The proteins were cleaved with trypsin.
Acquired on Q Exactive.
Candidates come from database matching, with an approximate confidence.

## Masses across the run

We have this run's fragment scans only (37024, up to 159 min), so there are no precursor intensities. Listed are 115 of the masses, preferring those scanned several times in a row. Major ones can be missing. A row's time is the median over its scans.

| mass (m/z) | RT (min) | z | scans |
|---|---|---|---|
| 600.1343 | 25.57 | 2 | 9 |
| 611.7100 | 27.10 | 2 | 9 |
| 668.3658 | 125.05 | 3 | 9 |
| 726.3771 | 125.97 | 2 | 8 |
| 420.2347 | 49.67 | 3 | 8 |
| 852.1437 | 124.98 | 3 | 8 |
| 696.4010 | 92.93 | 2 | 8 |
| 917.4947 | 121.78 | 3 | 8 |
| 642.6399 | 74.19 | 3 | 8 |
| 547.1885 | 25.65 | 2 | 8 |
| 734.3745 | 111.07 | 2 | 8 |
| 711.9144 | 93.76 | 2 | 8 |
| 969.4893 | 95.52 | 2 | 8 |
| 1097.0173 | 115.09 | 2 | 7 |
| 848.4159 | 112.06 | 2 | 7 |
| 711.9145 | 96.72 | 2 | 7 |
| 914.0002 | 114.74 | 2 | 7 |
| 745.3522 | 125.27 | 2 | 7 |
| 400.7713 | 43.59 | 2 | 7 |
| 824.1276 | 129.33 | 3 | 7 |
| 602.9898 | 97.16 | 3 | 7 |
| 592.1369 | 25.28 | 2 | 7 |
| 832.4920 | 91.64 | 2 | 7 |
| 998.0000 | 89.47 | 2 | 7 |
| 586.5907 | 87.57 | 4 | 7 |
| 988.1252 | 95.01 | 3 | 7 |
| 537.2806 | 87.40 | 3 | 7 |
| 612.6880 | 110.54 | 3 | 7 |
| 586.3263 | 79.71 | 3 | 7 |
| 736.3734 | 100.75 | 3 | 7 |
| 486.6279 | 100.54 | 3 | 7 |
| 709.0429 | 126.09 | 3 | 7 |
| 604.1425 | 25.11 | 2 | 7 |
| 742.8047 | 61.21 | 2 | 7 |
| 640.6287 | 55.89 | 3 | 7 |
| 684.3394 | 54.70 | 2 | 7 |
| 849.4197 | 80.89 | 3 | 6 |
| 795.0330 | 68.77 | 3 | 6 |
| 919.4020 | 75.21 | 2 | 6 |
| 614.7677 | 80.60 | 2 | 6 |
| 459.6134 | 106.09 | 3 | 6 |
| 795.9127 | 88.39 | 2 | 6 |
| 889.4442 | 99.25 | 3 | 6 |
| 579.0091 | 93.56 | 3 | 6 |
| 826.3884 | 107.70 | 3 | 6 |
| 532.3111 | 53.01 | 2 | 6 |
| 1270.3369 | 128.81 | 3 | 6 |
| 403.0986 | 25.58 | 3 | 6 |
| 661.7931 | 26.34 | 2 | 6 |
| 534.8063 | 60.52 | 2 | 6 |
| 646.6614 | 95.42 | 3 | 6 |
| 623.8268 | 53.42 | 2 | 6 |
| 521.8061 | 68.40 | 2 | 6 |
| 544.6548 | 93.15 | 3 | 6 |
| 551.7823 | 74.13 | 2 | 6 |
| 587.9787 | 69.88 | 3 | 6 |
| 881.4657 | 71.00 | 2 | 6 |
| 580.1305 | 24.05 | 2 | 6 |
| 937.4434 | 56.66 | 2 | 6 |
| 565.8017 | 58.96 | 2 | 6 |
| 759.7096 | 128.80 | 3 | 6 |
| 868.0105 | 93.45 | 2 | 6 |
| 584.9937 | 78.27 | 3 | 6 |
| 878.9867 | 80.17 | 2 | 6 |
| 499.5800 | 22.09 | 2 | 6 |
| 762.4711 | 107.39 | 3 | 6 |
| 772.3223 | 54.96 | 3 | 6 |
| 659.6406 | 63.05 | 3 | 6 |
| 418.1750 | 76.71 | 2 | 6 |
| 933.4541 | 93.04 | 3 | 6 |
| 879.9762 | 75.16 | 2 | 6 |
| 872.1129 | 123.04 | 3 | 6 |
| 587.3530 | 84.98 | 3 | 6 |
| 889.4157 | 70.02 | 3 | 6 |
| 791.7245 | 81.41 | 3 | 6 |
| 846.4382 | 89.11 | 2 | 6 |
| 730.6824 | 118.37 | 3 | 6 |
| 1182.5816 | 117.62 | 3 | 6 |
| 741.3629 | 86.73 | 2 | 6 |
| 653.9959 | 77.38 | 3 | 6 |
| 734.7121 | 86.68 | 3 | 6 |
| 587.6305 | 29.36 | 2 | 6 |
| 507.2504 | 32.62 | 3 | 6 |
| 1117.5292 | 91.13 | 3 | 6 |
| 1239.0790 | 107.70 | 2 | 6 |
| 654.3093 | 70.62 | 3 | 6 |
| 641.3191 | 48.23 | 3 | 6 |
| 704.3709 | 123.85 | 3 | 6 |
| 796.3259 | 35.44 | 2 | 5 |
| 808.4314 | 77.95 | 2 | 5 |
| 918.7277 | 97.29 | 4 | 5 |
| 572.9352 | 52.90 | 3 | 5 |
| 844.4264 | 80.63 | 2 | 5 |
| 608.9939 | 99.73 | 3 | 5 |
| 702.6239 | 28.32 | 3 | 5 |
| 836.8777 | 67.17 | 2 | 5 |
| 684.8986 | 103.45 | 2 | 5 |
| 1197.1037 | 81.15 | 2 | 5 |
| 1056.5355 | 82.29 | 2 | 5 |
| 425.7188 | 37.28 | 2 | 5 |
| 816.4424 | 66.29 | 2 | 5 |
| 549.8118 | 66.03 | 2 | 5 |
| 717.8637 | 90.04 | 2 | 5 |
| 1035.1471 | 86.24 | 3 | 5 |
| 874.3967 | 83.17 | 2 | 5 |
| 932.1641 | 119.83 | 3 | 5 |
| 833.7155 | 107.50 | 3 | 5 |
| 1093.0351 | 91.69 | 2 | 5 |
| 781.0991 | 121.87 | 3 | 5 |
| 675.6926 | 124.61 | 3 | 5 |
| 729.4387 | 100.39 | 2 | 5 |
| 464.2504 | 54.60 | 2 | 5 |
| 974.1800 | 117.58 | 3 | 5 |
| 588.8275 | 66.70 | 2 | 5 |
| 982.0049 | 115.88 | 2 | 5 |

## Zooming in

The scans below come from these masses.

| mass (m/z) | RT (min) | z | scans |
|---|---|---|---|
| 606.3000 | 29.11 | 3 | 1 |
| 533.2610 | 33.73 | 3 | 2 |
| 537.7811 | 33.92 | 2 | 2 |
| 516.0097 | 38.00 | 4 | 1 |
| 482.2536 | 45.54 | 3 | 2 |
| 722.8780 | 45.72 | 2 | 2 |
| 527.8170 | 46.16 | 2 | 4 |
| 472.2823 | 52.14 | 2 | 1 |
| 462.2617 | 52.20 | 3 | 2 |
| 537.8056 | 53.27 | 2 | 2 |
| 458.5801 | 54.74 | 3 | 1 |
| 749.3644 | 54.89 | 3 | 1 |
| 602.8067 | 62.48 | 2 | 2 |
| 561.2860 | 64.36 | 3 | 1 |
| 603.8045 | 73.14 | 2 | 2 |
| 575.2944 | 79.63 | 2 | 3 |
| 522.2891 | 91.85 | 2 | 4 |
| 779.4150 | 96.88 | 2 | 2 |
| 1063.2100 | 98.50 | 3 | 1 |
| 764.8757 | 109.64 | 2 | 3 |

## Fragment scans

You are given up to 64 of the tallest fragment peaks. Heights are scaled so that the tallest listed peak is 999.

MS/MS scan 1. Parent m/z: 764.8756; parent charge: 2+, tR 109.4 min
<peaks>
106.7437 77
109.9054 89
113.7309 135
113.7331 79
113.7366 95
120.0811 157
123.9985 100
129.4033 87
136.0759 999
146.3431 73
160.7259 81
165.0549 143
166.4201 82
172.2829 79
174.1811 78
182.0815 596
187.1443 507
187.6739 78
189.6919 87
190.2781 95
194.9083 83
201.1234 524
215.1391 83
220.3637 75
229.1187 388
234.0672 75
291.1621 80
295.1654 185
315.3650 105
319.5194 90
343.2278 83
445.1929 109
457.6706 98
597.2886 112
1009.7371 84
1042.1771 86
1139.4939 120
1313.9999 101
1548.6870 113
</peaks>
Peaks accounted for: nothing assigned
Possible identities: none found

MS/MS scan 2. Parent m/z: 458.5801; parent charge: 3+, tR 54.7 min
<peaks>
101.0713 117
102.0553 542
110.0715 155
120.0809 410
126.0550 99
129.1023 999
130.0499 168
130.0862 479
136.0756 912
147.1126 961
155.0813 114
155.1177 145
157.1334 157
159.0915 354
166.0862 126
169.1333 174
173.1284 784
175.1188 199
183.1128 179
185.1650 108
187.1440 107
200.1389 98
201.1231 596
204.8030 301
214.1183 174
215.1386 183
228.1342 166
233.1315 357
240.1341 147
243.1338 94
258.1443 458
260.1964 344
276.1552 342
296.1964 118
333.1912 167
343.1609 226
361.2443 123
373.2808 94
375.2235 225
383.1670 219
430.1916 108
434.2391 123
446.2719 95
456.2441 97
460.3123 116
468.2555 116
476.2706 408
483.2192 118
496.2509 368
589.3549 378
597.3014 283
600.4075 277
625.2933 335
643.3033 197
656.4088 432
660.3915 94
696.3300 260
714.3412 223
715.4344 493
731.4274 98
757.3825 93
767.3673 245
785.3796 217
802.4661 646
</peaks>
Peaks accounted for: 147.1126 y1 +K; 276.1552 y2 +E; 375.2235 y3 +V; 476.2706 y4 +T; 589.3549 y5 +L; 660.3915 y6 +A; 731.4274 y7 +A; 643.3033 b5; 714.3412 b6 +A; 785.3796 b7 +A; 129.1023 y1-H2O; 130.0862 y1-NH3; 258.1443 y2-H2O; 383.1670 b3-H2O; 496.2509 b4-H2O; 625.2933 b5-H2O; 696.3300 b6-H2O; 767.3673 b7-H2O; 102.0553 a1; 757.3825 a7
Possible identities:
- EDRLEAALTVEK [almost certain]

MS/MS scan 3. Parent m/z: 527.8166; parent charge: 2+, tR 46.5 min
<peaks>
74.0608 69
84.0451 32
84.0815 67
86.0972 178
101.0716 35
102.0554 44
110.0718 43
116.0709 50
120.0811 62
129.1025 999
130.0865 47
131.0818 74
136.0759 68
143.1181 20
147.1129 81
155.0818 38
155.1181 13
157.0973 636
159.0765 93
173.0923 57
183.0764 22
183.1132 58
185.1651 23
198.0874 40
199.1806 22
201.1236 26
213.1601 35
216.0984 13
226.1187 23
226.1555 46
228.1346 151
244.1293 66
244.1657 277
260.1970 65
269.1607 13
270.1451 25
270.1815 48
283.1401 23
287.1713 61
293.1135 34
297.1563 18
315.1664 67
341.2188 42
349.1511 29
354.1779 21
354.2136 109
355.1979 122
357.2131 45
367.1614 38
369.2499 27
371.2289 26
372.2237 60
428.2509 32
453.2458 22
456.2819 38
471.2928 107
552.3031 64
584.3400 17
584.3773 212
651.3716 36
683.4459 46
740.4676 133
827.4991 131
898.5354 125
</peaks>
Peaks accounted for: 147.1129 y1 +K; 244.1657 y2 +P; 372.2237 y3 +Q; 471.2928 y4 +V; 584.3773 y5 +L; 683.4459 y6 +V; 740.4676 y7 +G; 827.4991 y8 +S; 898.5354 y9 +A; 157.0973 b2 +GV; 228.1346 b3 +A; 315.1664 b4 +S; 584.3400 b7 +GVL; 130.0865 y1-NH3; 226.1555 y2-H2O; 354.2136 y3-H2O; 355.1979 y3-NH3; 297.1563 b4-H2O; 354.1779 b5-H2O; 453.2458 b6-H2O; 129.1025 a2; 287.1713 a4; 131.0818 internal-AS-CO; 159.0765 internal-AS; 185.1651 internal-VL-CO; 198.0874 internal-ASG-H2O; 213.1601 internal-VL; 216.0984 internal-ASG; 226.1187 internal-QP; 244.1293 internal-SGV; 270.1815 internal-GVL; 341.2188 internal-LVQ; 357.2131 internal-SGVL; 369.2499 internal-GVLV; 84.0451 immonium Q-NH3; 84.0815 immonium K-NH3; 86.0972 immonium L/I; 101.0716 immonium Q
Possible identities:
- GVASGVLVQPK [almost certain]

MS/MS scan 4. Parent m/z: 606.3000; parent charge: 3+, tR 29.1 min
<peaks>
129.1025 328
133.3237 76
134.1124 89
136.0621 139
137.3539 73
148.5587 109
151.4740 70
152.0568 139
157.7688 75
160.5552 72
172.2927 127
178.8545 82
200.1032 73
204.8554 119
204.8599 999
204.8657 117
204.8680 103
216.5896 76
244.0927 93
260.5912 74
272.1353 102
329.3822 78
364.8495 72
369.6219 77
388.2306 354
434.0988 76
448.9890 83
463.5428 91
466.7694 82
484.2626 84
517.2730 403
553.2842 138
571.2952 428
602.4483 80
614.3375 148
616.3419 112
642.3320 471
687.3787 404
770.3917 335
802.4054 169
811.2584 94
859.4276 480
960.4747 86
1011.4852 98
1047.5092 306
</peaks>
Peaks accounted for: 388.2306 y3 +VNR; 517.2730 y4 +E; 616.3419 y5 +V; 687.3787 y6 +A; 802.4054 y7 +D; 859.4276 y8 +G; 960.4747 y9 +T; 1047.5092 y10 +S; 484.2626 b5; 571.2952 b6 +S; 642.3320 b7 +A; 770.3917 b8 +Q; 272.1353 y2-NH3; 553.2842 b6-H2O; 614.3375 a7; 200.1032 internal-QA; 244.0927 internal-GDA
Possible identities:
- RQAAGSAQSTGDAVEVNR [almost certain]

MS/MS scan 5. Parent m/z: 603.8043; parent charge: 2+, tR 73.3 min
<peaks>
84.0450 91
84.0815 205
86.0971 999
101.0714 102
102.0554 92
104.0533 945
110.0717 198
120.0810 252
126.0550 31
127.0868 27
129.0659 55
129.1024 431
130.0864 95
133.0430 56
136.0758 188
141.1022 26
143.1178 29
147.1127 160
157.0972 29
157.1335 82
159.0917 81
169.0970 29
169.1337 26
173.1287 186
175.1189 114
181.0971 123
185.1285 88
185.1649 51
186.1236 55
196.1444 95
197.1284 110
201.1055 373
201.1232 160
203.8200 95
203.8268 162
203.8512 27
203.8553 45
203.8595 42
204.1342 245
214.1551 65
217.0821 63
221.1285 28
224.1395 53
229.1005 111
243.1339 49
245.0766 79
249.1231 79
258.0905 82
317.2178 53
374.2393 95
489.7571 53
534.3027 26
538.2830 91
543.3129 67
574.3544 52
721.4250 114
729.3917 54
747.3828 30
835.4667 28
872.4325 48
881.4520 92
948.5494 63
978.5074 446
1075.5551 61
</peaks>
Peaks accounted for: 147.1127 y1 +K; 204.1342 y2 +G; 317.2178 y3 +L; 374.2393 y4 +G; 574.3544 y6 +SL; 721.4250 y7 +F; 881.4520 y8 +C[Carbamidomethyl]; 978.5074 y9 +P; 489.7571 y9++; 1075.5551 y10 +P; 538.2830 y10++; 229.1005 b2 +MP; 129.1024 y1-H2O; 130.0864 y1-NH3; 186.1236 y2-H2O; 201.1055 a2; 173.1287 internal-SL-CO; 201.1232 internal-SL; 258.0905 internal-PC[Carbamidomethyl]; 84.0815 immonium K-NH3; 86.0971 immonium L/I; 104.0533 immonium M; 120.0810 immonium F; 133.0430 immonium C(cam)
Possible identities:
- MPPC[Carbamidomethyl]FSLGLGK [almost certain]

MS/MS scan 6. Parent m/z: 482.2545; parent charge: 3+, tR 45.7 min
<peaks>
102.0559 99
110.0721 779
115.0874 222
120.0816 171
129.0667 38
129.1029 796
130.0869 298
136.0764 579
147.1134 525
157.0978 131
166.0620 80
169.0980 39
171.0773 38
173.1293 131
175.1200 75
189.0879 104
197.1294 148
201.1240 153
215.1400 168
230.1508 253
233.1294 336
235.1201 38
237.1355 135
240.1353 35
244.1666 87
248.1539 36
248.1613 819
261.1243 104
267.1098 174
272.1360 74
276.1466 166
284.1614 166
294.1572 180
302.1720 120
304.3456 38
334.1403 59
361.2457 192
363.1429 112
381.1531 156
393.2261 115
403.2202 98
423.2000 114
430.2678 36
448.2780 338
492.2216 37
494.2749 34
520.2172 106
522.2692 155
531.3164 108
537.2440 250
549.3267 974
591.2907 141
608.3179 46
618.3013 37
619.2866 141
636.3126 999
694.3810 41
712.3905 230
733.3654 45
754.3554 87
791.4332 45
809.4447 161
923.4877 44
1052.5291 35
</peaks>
Peaks accounted for: 147.1134 y1 +K; 248.1613 y2 +T; 361.2457 y3 +L; 448.2780 y4 +S; 549.3267 y5 +T; 712.3905 y6 +Y; 809.4447 y7 +P; 923.4877 y8 +N; 1052.5291 y9 +E; 157.0978 b2 +VG; 393.2261 b4 +VH; 522.2692 b5 +E; 636.3126 b6 +N; 733.3654 b7 +P; 130.0869 y1-NH3; 230.1508 y2-H2O; 430.2678 y4-H2O; 531.3164 y5-H2O; 694.3810 y6-H2O; 791.4332 y7-H2O; 618.3013 b6-H2O; 619.2866 b6-NH3; 129.1029 a2; 494.2749 a5; 608.3179 a6; 171.0773 internal-TS-H2O; 173.1293 internal-SL-CO; 189.0879 internal-TS; 197.1294 internal-LT-H2O; 201.1240 internal-SL; 215.1400 internal-LT; 233.1294 internal-PY-CO; 237.1355 internal-VH; 261.1243 internal-PY; 267.1098 internal-HE; 284.1614 internal-TSL-H2O; 294.1572 internal-GVH; 302.1720 internal-TSL; 363.1429 internal-HEN-H2O; 381.1531 internal-HEN; 403.2202 internal-TSLT; 423.2000 internal-GVHE; 102.0559 immonium E; 110.0721 immonium H; 136.0764 immonium Y
Possible identities:
- VGVHENPYTSLTK [almost certain]

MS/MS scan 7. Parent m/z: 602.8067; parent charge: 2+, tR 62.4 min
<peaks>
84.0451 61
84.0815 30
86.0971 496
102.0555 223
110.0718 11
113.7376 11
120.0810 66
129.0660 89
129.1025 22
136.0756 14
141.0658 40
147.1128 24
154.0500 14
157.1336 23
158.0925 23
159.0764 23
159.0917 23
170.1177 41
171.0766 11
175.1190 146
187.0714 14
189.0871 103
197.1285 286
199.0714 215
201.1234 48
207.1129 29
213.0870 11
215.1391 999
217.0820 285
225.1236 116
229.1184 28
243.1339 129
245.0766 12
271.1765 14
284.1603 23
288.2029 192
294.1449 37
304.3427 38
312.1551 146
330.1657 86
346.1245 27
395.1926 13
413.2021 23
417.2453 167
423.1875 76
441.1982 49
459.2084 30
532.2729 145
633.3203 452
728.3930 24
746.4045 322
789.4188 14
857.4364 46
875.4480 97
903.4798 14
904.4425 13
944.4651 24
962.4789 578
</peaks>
Peaks accounted for: 175.1190 y1 +R; 288.2029 y2 +L; 417.2453 y3 +E; 532.2729 y4 +D; 633.3203 y5 +T; 746.4045 y6 +L; 875.4480 y7 +E; 962.4789 y8 +S; 243.1339 b2 +EI; 330.1657 b3 +S; 459.2084 b4 +E; 158.0925 y1-NH3; 271.1765 y2-NH3; 728.3930 y6-H2O; 857.4364 y7-H2O; 944.4651 y8-H2O; 225.1236 b2-H2O; 312.1551 b3-H2O; 441.1982 b4-H2O; 102.0555 a1; 215.1391 a2; 189.0871 internal-SE-CO; 199.0714 internal-SE-H2O; 201.1234 internal-IS; 217.0820 internal-SE; 245.0766 internal-DE; 346.1245 internal-TDE; 84.0451 immonium E-H2O; 86.0971 immonium L/I
Possible identities:
- EISELTDELR [almost certain]

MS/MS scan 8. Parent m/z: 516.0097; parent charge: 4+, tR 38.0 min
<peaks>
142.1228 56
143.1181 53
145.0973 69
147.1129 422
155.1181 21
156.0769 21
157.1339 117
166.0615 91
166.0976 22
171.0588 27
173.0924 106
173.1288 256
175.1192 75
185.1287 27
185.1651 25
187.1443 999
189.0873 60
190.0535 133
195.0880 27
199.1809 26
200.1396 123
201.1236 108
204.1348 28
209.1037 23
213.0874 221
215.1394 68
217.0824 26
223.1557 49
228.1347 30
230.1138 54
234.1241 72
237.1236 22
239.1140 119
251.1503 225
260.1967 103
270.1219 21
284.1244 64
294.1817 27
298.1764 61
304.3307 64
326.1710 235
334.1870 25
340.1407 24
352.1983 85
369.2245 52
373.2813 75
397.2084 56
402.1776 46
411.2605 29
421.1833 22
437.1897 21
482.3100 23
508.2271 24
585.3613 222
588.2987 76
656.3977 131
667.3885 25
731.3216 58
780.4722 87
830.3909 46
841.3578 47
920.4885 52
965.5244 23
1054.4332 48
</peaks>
Peaks accounted for: 147.1129 y1 +K; 260.1967 y2 +I; 373.2813 y3 +I; 187.1443 y3++; 585.3613 y5 +PD; 656.3977 y6 +A; 215.1394 b2 +TI; 352.1983 b3 +H; 334.1870 b3-H2O; 284.1244 internal-APD; 326.1710 internal-PDI; 397.2084 internal-APDI; 402.1776 internal-HTY; 421.1833 internal-HAPD
Possible identities:
- TIHTYHSEGAGGGHAPDIIK [highly likely]

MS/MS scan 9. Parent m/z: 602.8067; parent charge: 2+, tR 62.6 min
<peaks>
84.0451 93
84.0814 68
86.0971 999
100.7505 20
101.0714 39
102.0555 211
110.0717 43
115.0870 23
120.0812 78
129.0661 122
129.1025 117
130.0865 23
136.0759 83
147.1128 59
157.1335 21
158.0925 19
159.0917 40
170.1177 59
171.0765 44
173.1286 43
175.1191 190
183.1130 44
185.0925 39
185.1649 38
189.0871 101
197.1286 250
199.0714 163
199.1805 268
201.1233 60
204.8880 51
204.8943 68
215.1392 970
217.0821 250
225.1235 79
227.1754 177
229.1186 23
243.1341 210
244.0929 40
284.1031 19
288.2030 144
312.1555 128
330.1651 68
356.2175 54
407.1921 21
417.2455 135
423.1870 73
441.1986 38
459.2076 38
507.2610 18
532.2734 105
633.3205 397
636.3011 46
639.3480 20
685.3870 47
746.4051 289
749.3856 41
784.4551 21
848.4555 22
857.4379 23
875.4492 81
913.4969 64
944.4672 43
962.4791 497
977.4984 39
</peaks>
The same precursor as scan 7 and at about the same time. Shared peaks include that scan's y1, y2, y3, y4, y5, y6, y7 and y8.
Peaks accounted for: 175.1191 y1 +R; 288.2030 y2 +L; 417.2455 y3 +E; 532.2734 y4 +D; 633.3205 y5 +T; 746.4051 y6 +L; 875.4492 y7 +E; 962.4791 y8 +S; 243.1341 b2 +EI; 330.1651 b3 +S; 459.2076 b4 +E; 158.0925 y1-NH3; 857.4379 y7-H2O; 944.4672 y8-H2O; 225.1235 b2-H2O; 312.1555 b3-H2O; 441.1986 b4-H2O; 102.0555 a1; 215.1392 a2; 173.1286 internal-IS-CO; 183.1130 internal-IS-H2O; 189.0871 internal-SE-CO; 199.0714 internal-SE-H2O; 201.1233 internal-IS; 217.0821 internal-SE; 84.0451 immonium E-H2O; 86.0971 immonium L/I
Possible identities:
- EISELTDELR [almost certain]

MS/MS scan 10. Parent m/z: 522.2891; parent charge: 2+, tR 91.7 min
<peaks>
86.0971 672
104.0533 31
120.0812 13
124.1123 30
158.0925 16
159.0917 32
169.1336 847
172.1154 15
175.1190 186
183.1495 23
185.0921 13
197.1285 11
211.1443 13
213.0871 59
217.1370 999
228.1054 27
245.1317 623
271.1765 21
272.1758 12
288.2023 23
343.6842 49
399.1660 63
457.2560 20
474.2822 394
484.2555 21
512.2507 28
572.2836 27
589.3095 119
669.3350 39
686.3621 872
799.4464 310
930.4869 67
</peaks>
Peaks accounted for: 175.1190 y1 +R; 288.2023 y2 +L; 474.2822 y3 +W; 589.3095 y4 +D; 686.3621 y5 +P; 343.6842 y5++; 799.4464 y6 +L; 930.4869 y7 +M; 245.1317 b2 +LM; 158.0925 y1-NH3; 271.1765 y2-NH3; 457.2560 y3-NH3; 572.2836 y4-NH3; 669.3350 y5-NH3; 217.1370 a2; 183.1495 internal-LP-CO; 185.0921 internal-PD-CO; 211.1443 internal-LP; 213.0871 internal-PD; 399.1660 internal-PDW; 512.2507 internal-LPDW; 86.0971 immonium L/I; 104.0533 immonium M; 159.0917 immonium W
Possible identities:
- LMLPDWLR [almost certain]

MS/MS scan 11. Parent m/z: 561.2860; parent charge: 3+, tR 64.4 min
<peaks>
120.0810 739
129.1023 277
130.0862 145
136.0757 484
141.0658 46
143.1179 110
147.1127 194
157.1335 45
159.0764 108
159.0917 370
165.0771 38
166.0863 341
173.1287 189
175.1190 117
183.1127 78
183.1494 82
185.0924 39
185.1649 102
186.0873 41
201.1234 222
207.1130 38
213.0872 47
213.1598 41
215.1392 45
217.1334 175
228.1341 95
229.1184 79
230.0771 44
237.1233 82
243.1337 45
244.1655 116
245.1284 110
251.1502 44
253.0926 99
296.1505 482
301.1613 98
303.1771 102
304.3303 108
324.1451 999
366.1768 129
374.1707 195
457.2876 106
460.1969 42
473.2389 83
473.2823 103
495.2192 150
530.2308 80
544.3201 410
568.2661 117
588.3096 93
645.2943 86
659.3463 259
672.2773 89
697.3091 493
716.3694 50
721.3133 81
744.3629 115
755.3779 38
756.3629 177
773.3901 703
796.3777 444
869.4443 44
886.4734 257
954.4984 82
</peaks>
Peaks accounted for: 147.1127 y1 +K; 244.1655 y2 +P; 457.2876 y4 +GR; 544.3201 y5 +S; 659.3463 y6 +D; 773.3901 y7 +N; 886.4734 y8 +I; 324.1451 b2 +HW; 568.2661 b4 +PF; 697.3091 b5 +Q[Deamidated]; 796.3777 b6 +V; 129.1023 y1-H2O; 130.0862 y1-NH3; 755.3779 y7-H2O; 756.3629 y7-NH3; 869.4443 y8-NH3; 296.1505 a2; 185.1649 internal-VI-CO; 201.1234 internal-Q[Deamidated]V-CO; 213.1598 internal-VI; 217.1334 internal-PF-CO; 228.1341 internal-IN; 229.1184 internal-Q[Deamidated]V; 230.0771 internal-ND; 245.1284 internal-PF; 301.1613 internal-SGR; 374.1707 internal-PFQ[Deamidated]; 473.2389 internal-PFQ[Deamidated]V; 120.0810 immonium F; 159.0917 immonium W
Possible identities:
- HWPFQ[Deamidated]VINDSGRPK [almost certain]

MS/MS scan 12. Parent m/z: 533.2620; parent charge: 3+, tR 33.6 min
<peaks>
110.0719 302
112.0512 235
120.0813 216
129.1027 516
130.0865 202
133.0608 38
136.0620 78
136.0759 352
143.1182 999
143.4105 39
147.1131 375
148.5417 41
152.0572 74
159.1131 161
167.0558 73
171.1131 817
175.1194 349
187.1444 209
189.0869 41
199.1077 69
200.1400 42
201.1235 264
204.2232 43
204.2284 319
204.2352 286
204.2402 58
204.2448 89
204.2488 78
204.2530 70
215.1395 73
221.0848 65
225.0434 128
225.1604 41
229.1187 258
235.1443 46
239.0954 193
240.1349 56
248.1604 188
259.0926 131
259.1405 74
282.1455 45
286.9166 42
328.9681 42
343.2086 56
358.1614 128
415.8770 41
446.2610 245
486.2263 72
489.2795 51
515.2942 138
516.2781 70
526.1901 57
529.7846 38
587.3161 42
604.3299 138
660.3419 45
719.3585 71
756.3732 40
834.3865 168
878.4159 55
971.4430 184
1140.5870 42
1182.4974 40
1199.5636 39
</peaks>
Peaks accounted for: 147.1131 y1 +K; 248.1604 y2 +T; 446.2610 y4 +PT; 604.3299 y6 +GT; 719.3585 y7 +D; 834.3865 y8 +D; 971.4430 y9 +H; 486.2263 y9++; 1199.5636 y11 +EV; 171.1131 b2 +VA; 129.1027 y1-H2O; 130.0865 y1-NH3; 143.1182 a2; 358.1614 internal-VEE; 110.0719 immonium H
Possible identities:
- VAVEEVHDDGTPTTK [almost certain]

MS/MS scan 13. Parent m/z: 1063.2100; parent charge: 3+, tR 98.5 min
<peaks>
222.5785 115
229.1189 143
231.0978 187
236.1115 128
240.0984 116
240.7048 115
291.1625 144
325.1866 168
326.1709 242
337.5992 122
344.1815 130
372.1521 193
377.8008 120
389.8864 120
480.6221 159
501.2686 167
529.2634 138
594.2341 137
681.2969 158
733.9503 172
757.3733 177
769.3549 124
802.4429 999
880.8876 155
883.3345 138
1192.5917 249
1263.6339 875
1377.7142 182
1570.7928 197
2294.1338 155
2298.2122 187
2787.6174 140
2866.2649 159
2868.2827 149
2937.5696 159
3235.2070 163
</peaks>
Peaks accounted for: 802.4429 y8; 1192.5917 y11 +FNE; 1263.6339 y12 +A; 1570.7928 y15 +GHI; 344.1815 b3 +ITE; 529.2634 b6 +AGG; 757.3733 b8 +ID; 326.1709 b3-H2O; 501.2686 a6; 229.1189 internal-ID; 231.0978 internal-TE
Possible identities:
- ITEAGGIDLFIGGIGSDGHIAFNEPGSSLVSR with an M+1 precursor [about even]

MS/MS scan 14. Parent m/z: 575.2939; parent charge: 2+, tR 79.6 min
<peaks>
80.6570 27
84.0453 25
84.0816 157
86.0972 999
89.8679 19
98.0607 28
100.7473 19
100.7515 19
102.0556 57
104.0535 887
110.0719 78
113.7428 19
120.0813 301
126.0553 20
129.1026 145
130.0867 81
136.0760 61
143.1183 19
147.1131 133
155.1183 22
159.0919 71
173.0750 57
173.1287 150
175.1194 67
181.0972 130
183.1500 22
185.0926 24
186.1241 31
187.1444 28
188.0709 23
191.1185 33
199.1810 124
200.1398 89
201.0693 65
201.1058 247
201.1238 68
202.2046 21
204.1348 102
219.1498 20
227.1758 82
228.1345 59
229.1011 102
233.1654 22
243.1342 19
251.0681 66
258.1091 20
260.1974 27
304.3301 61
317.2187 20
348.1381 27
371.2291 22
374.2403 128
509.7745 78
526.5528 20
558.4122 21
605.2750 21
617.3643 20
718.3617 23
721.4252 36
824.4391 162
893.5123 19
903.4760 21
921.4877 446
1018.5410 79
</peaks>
Relative to scan 5, the neutral mass is about 57.02 Da lighter. The peaks in common include scan 5's b2, y1, y2, y3, y4 and y7. Shifted by that mass, divided by the ion's charge: scan 5's y8 to 824.4391, y9 to 921.4877, y10 to 1018.5410, y10++ to 509.7745.
Peaks accounted for: 147.1131 y1 +K; 204.1348 y2 +G; 317.2187 y3 +L; 374.2403 y4 +G; 721.4252 y7 +FSL; 824.4391 y8 +C; 921.4877 y9 +P; 1018.5410 y10 +P; 509.7745 y10++; 229.1011 b2 +MP; 129.1026 y1-H2O; 130.0867 y1-NH3; 186.1241 y2-H2O; 903.4760 y9-H2O; 201.1058 a2; 173.0750 internal-PC-CO; 173.1287 internal-SL-CO; 201.0693 internal-PC; 201.1238 internal-SL; 228.1345 internal-GLG; 348.1381 internal-PCF; 371.2291 internal-SLGL; 605.2750 internal-PCFSLG; 84.0816 immonium K-NH3; 86.0972 immonium L/I; 104.0535 immonium M; 120.0813 immonium F
Possible identities:
- MPPCFSLGLGK [almost certain]

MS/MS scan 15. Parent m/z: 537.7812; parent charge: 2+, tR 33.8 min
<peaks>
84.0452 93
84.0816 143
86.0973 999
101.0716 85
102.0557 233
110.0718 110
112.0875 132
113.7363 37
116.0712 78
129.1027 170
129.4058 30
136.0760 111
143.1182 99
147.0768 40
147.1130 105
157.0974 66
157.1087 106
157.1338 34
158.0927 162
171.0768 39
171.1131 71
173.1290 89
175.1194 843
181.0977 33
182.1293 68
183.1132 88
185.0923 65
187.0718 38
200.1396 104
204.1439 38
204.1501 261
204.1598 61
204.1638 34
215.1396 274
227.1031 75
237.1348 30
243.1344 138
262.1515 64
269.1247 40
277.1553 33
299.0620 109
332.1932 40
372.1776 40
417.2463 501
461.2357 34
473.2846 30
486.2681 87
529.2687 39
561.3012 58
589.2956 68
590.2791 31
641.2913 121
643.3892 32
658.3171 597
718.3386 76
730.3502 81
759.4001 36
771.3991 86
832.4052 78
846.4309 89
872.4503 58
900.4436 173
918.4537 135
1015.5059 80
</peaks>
Peaks accounted for: 175.1194 y1 +R; 417.2463 y3 +IE; 589.2956 y5 +GD; 718.3386 y6 +E; 918.4537 y8 +SL; 486.2681 b4; 658.3171 b6 +GD; 771.3991 b7 +I; 900.4436 b8 +E; 157.1087 y1-H2O; 158.0927 y1-NH3; 641.2913 b6-NH3; 872.4503 a8; 529.2687 prec-NH3++; 187.0718 internal-EG; 215.1396 internal-LE-CO; 243.1344 internal-LE; 84.0452 immonium E-H2O; 86.0973 immonium L/I; 102.0557 immonium E; 112.0875 immonium R-NH3
Possible identities:
- RSLEGDIER [almost certain]

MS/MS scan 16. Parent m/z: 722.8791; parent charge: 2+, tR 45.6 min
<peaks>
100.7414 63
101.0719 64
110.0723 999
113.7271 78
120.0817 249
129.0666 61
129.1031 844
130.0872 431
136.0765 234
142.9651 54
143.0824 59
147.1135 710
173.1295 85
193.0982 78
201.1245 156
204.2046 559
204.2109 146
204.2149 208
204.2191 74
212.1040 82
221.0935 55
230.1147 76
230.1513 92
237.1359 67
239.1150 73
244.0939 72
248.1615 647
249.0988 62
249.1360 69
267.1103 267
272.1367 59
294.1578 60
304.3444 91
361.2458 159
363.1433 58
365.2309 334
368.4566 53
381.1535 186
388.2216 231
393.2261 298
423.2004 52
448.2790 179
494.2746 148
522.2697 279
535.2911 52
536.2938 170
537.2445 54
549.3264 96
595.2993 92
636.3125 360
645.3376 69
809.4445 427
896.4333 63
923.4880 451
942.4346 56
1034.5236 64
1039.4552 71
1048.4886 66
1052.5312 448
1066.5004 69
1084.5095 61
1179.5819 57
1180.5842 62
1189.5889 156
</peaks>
Same neutral mass as scan 6, in a different charge state and at about the same time. Shared peaks include that scan's y1, y2, y3, y4, y5, y7, y8 and y9.
Peaks accounted for: 147.1135 y1 +K; 248.1615 y2 +T; 361.2458 y3 +L; 448.2790 y4 +S; 549.3264 y5 +T; 809.4445 y7 +PY; 923.4880 y8 +N; 1052.5312 y9 +E; 1189.5889 y10 +H; 595.2993 y10++; 393.2261 b4; 522.2697 b5 +E; 636.3125 b6 +N; 896.4333 b8 +PY; 1084.5095 b10 +TS; 130.0872 y1-NH3; 230.1513 y2-H2O; 1034.5236 y9-H2O; 1066.5004 b10-H2O; 1179.5819 b11-H2O; 129.1031 a2; 365.2309 a4; 494.2746 a5; 173.1295 internal-SL-CO; 201.1245 internal-SL; 212.1040 internal-NP; 237.1359 internal-VH; 239.1150 internal-HE-CO; 244.0939 internal-EN; 249.0988 internal-HE-H2O; 267.1103 internal-HE; 294.1578 internal-GVH; 363.1433 internal-HEN-H2O; 381.1535 internal-HEN; 423.2004 internal-GVHE; 110.0723 immonium H; 136.0765 immonium Y; 1180.5842 b11-H2O M+1
Possible identities:
- VGVHENPYTSLTK [almost certain]

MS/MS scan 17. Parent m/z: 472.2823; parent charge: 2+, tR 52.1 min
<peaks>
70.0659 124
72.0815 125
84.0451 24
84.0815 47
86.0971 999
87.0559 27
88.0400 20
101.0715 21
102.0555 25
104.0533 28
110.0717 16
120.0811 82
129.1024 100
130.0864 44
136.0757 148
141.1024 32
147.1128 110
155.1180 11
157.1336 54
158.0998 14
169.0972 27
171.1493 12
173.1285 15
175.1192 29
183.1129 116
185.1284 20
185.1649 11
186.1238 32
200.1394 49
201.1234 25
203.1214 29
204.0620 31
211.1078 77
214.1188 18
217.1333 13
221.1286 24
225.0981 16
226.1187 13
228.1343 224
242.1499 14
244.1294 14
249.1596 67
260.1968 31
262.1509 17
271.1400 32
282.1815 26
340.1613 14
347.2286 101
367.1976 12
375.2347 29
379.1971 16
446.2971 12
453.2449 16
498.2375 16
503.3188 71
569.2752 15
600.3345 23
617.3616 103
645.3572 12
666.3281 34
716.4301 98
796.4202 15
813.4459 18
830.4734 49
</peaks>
Peaks accounted for: 147.1128 y1 +K; 260.1968 y2 +L; 347.2286 y3 +S; 446.2971 y4 +V; 503.3188 y5 +G; 617.3616 y6 +N; 716.4301 y7 +V; 830.4734 y8 +N; 228.1343 b2 +LN; 129.1024 y1-H2O; 130.0864 y1-NH3; 600.3345 y6-NH3; 813.4459 y8-NH3; 211.1078 b2-NH3; 200.1394 a2; 173.1285 internal-SL-CO; 183.1129 internal-SL-H2O; 186.1238 internal-NV-CO; 201.1234 internal-SL; 214.1188 internal-NV; 226.1187 internal-GVS-H2O; 244.1294 internal-GVS; 271.1400 internal-VNG; 72.0815 immonium V; 84.0815 immonium K-NH3; 86.0971 immonium L/I; 87.0559 immonium N
Possible identities:
- LNVNGVSLK [almost certain]

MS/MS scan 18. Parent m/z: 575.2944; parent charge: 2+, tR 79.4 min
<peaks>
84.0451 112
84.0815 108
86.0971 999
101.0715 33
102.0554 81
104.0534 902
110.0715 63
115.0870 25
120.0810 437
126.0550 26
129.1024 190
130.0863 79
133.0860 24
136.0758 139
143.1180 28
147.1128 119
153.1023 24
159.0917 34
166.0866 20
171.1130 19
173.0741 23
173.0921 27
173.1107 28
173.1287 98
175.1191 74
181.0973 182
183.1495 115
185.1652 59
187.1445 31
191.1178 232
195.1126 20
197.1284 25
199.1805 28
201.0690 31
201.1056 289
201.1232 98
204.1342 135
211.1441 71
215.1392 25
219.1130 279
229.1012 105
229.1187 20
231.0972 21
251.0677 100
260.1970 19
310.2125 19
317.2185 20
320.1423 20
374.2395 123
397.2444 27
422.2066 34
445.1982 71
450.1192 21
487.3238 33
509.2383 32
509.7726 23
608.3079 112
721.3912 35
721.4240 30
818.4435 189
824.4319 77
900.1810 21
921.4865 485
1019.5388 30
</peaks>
Same precursor as scan 14 and at about the same time. Recurring here: that scan's y1, y2, y3, y4, y7, y8, y9 and y10++.
Peaks accounted for: 147.1128 y1 +K; 204.1342 y2 +G; 317.2185 y3 +L; 374.2395 y4 +G; 487.3238 y5 +L; 721.4240 y7 +FS; 824.4319 y8 +C; 921.4865 y9 +P; 509.7726 y10++ +P; 229.1012 b2 +MP; 129.1024 y1-H2O; 130.0863 y1-NH3; 201.1056 a2; 143.1180 internal-LG-CO; 171.1130 internal-LG; 173.0741 internal-PC-CO; 173.1287 internal-SL-CO; 195.1126 internal-PP; 201.0690 internal-PC; 201.1232 internal-SL; 84.0815 immonium K-NH3; 86.0971 immonium L/I; 104.0534 immonium M; 120.0810 immonium F
Possible identities:
- MPPCFSLGLGK [almost certain]

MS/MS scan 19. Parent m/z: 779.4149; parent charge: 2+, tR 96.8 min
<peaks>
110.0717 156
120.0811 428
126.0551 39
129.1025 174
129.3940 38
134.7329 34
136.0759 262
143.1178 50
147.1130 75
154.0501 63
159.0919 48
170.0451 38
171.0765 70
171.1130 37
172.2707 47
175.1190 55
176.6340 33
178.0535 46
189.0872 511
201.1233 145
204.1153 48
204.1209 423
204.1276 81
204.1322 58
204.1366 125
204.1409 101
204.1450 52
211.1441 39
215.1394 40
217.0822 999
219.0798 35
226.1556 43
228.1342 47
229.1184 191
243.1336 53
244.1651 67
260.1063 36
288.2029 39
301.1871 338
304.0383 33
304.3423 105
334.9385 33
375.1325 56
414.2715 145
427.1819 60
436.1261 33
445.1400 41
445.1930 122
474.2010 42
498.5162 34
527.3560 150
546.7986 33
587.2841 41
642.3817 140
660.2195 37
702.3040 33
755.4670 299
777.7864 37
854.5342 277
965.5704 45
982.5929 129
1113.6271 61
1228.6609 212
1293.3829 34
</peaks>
Peaks accounted for: 147.1130 y1 +K; 244.1651 y2 +P; 301.1871 y3 +G; 414.2715 y4 +L; 527.3560 y5 +L; 642.3817 y6 +D; 755.4670 y7 +L; 854.5342 y8 +V; 982.5929 y9 +Q; 1113.6271 y10 +M; 1228.6609 y11 +D; 217.0822 b2 +SE; 445.1930 b4 +ID; 129.1025 y1-H2O; 226.1556 y2-H2O; 965.5704 y9-NH3; 427.1819 b4-H2O; 189.0872 a2; 143.1178 internal-LG-CO; 171.1130 internal-LG; 201.1233 internal-ID-CO; 215.1394 internal-EI-CO; 228.1342 internal-QV; 229.1184 internal-ID; 243.1336 internal-EI; 260.1063 internal-MQ; 375.1325 internal-DMQ; 474.2010 internal-DMQV
Possible identities:
- SEIDMQVLDLLGPK [almost certain]

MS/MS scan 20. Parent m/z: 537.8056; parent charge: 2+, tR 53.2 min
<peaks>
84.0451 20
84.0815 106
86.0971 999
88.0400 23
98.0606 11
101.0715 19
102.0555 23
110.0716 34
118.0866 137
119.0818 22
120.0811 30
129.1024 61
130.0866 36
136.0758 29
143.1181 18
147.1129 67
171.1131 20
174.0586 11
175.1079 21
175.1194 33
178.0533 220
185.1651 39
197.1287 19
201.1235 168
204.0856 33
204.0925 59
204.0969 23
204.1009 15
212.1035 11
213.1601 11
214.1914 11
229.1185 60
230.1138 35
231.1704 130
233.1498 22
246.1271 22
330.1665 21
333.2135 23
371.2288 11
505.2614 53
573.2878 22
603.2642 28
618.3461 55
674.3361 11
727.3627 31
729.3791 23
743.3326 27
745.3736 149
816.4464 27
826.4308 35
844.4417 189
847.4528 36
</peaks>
Peaks accounted for: 118.0866 y1 +V; 231.1704 y2 +I; 371.2288 b3 +KLE; 573.2878 b5 +SD; 674.3361 b6 +T; 745.3736 b7 +A; 844.4417 b8 +V; 213.1601 y2-H2O; 727.3627 b7-H2O; 826.4308 b8-H2O; 214.1914 a2; 816.4464 a8; 143.1181 internal-AV-CO; 171.1131 internal-AV; 330.1665 internal-LES; 84.0451 immonium E-H2O; 84.0815 immonium K-NH3; 86.0971 immonium L/I; 88.0400 immonium D; 102.0555 immonium E
Possible identities:
- KLESDTAVIV [almost certain]

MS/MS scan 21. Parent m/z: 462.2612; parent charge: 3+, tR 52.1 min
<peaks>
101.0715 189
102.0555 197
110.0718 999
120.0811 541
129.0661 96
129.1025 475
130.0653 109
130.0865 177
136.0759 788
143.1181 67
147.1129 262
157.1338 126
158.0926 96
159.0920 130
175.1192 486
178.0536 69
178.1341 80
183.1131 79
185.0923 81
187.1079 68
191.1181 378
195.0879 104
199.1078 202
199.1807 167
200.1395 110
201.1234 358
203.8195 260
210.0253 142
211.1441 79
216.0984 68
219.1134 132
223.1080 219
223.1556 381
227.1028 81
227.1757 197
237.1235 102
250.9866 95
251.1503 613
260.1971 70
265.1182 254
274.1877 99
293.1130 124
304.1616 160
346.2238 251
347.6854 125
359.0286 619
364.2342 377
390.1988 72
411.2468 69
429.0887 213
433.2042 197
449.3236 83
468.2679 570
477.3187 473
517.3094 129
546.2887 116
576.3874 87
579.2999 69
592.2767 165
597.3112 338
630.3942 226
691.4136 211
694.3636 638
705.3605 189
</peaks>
Peaks accounted for: 175.1192 y1 +R; 274.1877 y2 +V; 411.2468 y3 +H; 468.2679 y4 +G; 597.3112 y5 +E; 694.3636 y6 +P; 347.6854 y6++; 251.1503 b2 +HL; 364.2342 b3 +L; 477.3187 b4 +L; 576.3874 b5 +V; 691.4136 b6 +D; 158.0926 y1-NH3; 579.2999 y5-H2O; 346.2238 b3-H2O; 223.1556 a2; 449.3236 a4; 102.0555 immonium E; 110.0718 immonium H
Possible identities:
- HLLLVDPEGHVR [almost certain]

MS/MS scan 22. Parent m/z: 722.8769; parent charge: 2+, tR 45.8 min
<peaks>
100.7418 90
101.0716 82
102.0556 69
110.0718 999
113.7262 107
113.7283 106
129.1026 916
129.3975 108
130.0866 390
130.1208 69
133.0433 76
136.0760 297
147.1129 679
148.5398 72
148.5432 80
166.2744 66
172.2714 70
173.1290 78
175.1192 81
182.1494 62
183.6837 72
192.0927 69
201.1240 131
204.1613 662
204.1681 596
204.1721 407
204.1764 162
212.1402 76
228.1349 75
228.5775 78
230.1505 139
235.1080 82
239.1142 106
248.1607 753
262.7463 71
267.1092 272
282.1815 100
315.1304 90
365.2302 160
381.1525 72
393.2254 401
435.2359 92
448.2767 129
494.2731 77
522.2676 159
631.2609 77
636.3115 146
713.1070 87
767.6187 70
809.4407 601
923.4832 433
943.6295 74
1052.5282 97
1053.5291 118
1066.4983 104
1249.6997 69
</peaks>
Same neutral mass as scan 6, in a different charge state and at about the same time. Recurring here: scan 6's b5, b6, y1, y2, y4, y7, y8 and y9.
Peaks accounted for: 147.1129 y1 +K; 248.1607 y2 +T; 448.2767 y4 +SL; 809.4407 y7 +PYT; 923.4832 y8 +N; 1052.5282 y9 +E; 393.2254 b4; 522.2676 b5 +E; 636.3115 b6 +N; 130.0866 y1-NH3; 230.1505 y2-H2O; 1066.4983 b10-H2O; 129.1026 a2; 365.2302 a4; 494.2731 a5; 173.1290 internal-SL-CO; 201.1240 internal-SL; 239.1142 internal-HE-CO; 267.1092 internal-HE; 381.1525 internal-HEN; 102.0556 immonium E; 110.0718 immonium H; 136.0760 immonium Y; 1053.5291 y9 M+1
Possible identities:
- VGVHENPYTSLTK [almost certain]

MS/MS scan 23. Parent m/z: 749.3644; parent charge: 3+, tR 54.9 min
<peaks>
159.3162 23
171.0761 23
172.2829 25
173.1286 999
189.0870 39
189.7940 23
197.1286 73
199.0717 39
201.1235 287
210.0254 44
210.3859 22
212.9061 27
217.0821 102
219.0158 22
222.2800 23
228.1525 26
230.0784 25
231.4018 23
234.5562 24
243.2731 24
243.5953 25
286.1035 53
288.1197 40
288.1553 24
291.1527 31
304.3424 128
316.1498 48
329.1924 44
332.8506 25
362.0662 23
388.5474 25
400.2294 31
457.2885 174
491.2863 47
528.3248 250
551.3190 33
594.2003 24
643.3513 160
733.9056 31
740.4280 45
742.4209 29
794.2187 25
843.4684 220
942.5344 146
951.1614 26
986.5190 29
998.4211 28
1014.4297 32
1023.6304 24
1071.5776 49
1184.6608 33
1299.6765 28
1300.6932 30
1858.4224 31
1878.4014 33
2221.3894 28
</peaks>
Peaks accounted for: 457.2885 y4; 528.3248 y5 +A; 643.3513 y6 +D; 742.4209 y7 +V; 843.4684 y8 +T; 942.5344 y9 +V; 1071.5776 y10 +E; 1184.6608 y11 +L; 201.1235 b2 +TV; 316.1498 b3 +D; 173.1286 a2; 288.1553 a3; 171.0761 internal-TS-H2O; 189.0870 internal-TS; 199.0717 internal-DT-H2O; 217.0821 internal-DT; 288.1197 internal-SEA
Possible identities:
- TVDTSEAGDADLEVTVDAPGRK [almost certain]

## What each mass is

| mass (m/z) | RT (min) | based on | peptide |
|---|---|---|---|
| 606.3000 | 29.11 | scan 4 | RQAAGSAQSTGDAVEVNR |
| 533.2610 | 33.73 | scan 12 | VAVEEVHDDGTPTTK |
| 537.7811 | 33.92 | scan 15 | RSLEGDIER |
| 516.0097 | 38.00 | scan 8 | TIHTYHSEGAGGGHAPDIIK |
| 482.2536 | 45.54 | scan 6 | VGVHENPYTSLTK |
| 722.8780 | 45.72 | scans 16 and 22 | VGVHENPYTSLTK |
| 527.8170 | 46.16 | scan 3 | GVASGVLVQPK |
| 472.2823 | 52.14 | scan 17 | LNVNGVSLK |
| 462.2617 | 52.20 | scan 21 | HLLLVDPEGHVR |
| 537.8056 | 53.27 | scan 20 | KLESDTAVIV |
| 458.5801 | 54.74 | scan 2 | EDRLEAALTVEK |
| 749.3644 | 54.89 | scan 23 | TVDTSEAGDADLEVTVDAPGRK |
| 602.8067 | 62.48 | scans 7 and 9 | EISELTDELR |
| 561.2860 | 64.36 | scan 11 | HWPFQ[Deamidated]VINDSGRPK |
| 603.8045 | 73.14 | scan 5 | MPPC[Carbamidomethyl]FSLGLGK |
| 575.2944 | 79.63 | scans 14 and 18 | MPPCFSLGLGK |
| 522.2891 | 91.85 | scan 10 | LMLPDWLR |
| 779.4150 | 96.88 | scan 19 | SEIDMQVLDLLGPK |
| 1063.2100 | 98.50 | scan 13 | ITEAGGIDLFIGGIGSDGHIAFNEPGSSLVSR with an M+1 precursor (uncertain) |
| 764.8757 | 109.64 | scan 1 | not assigned |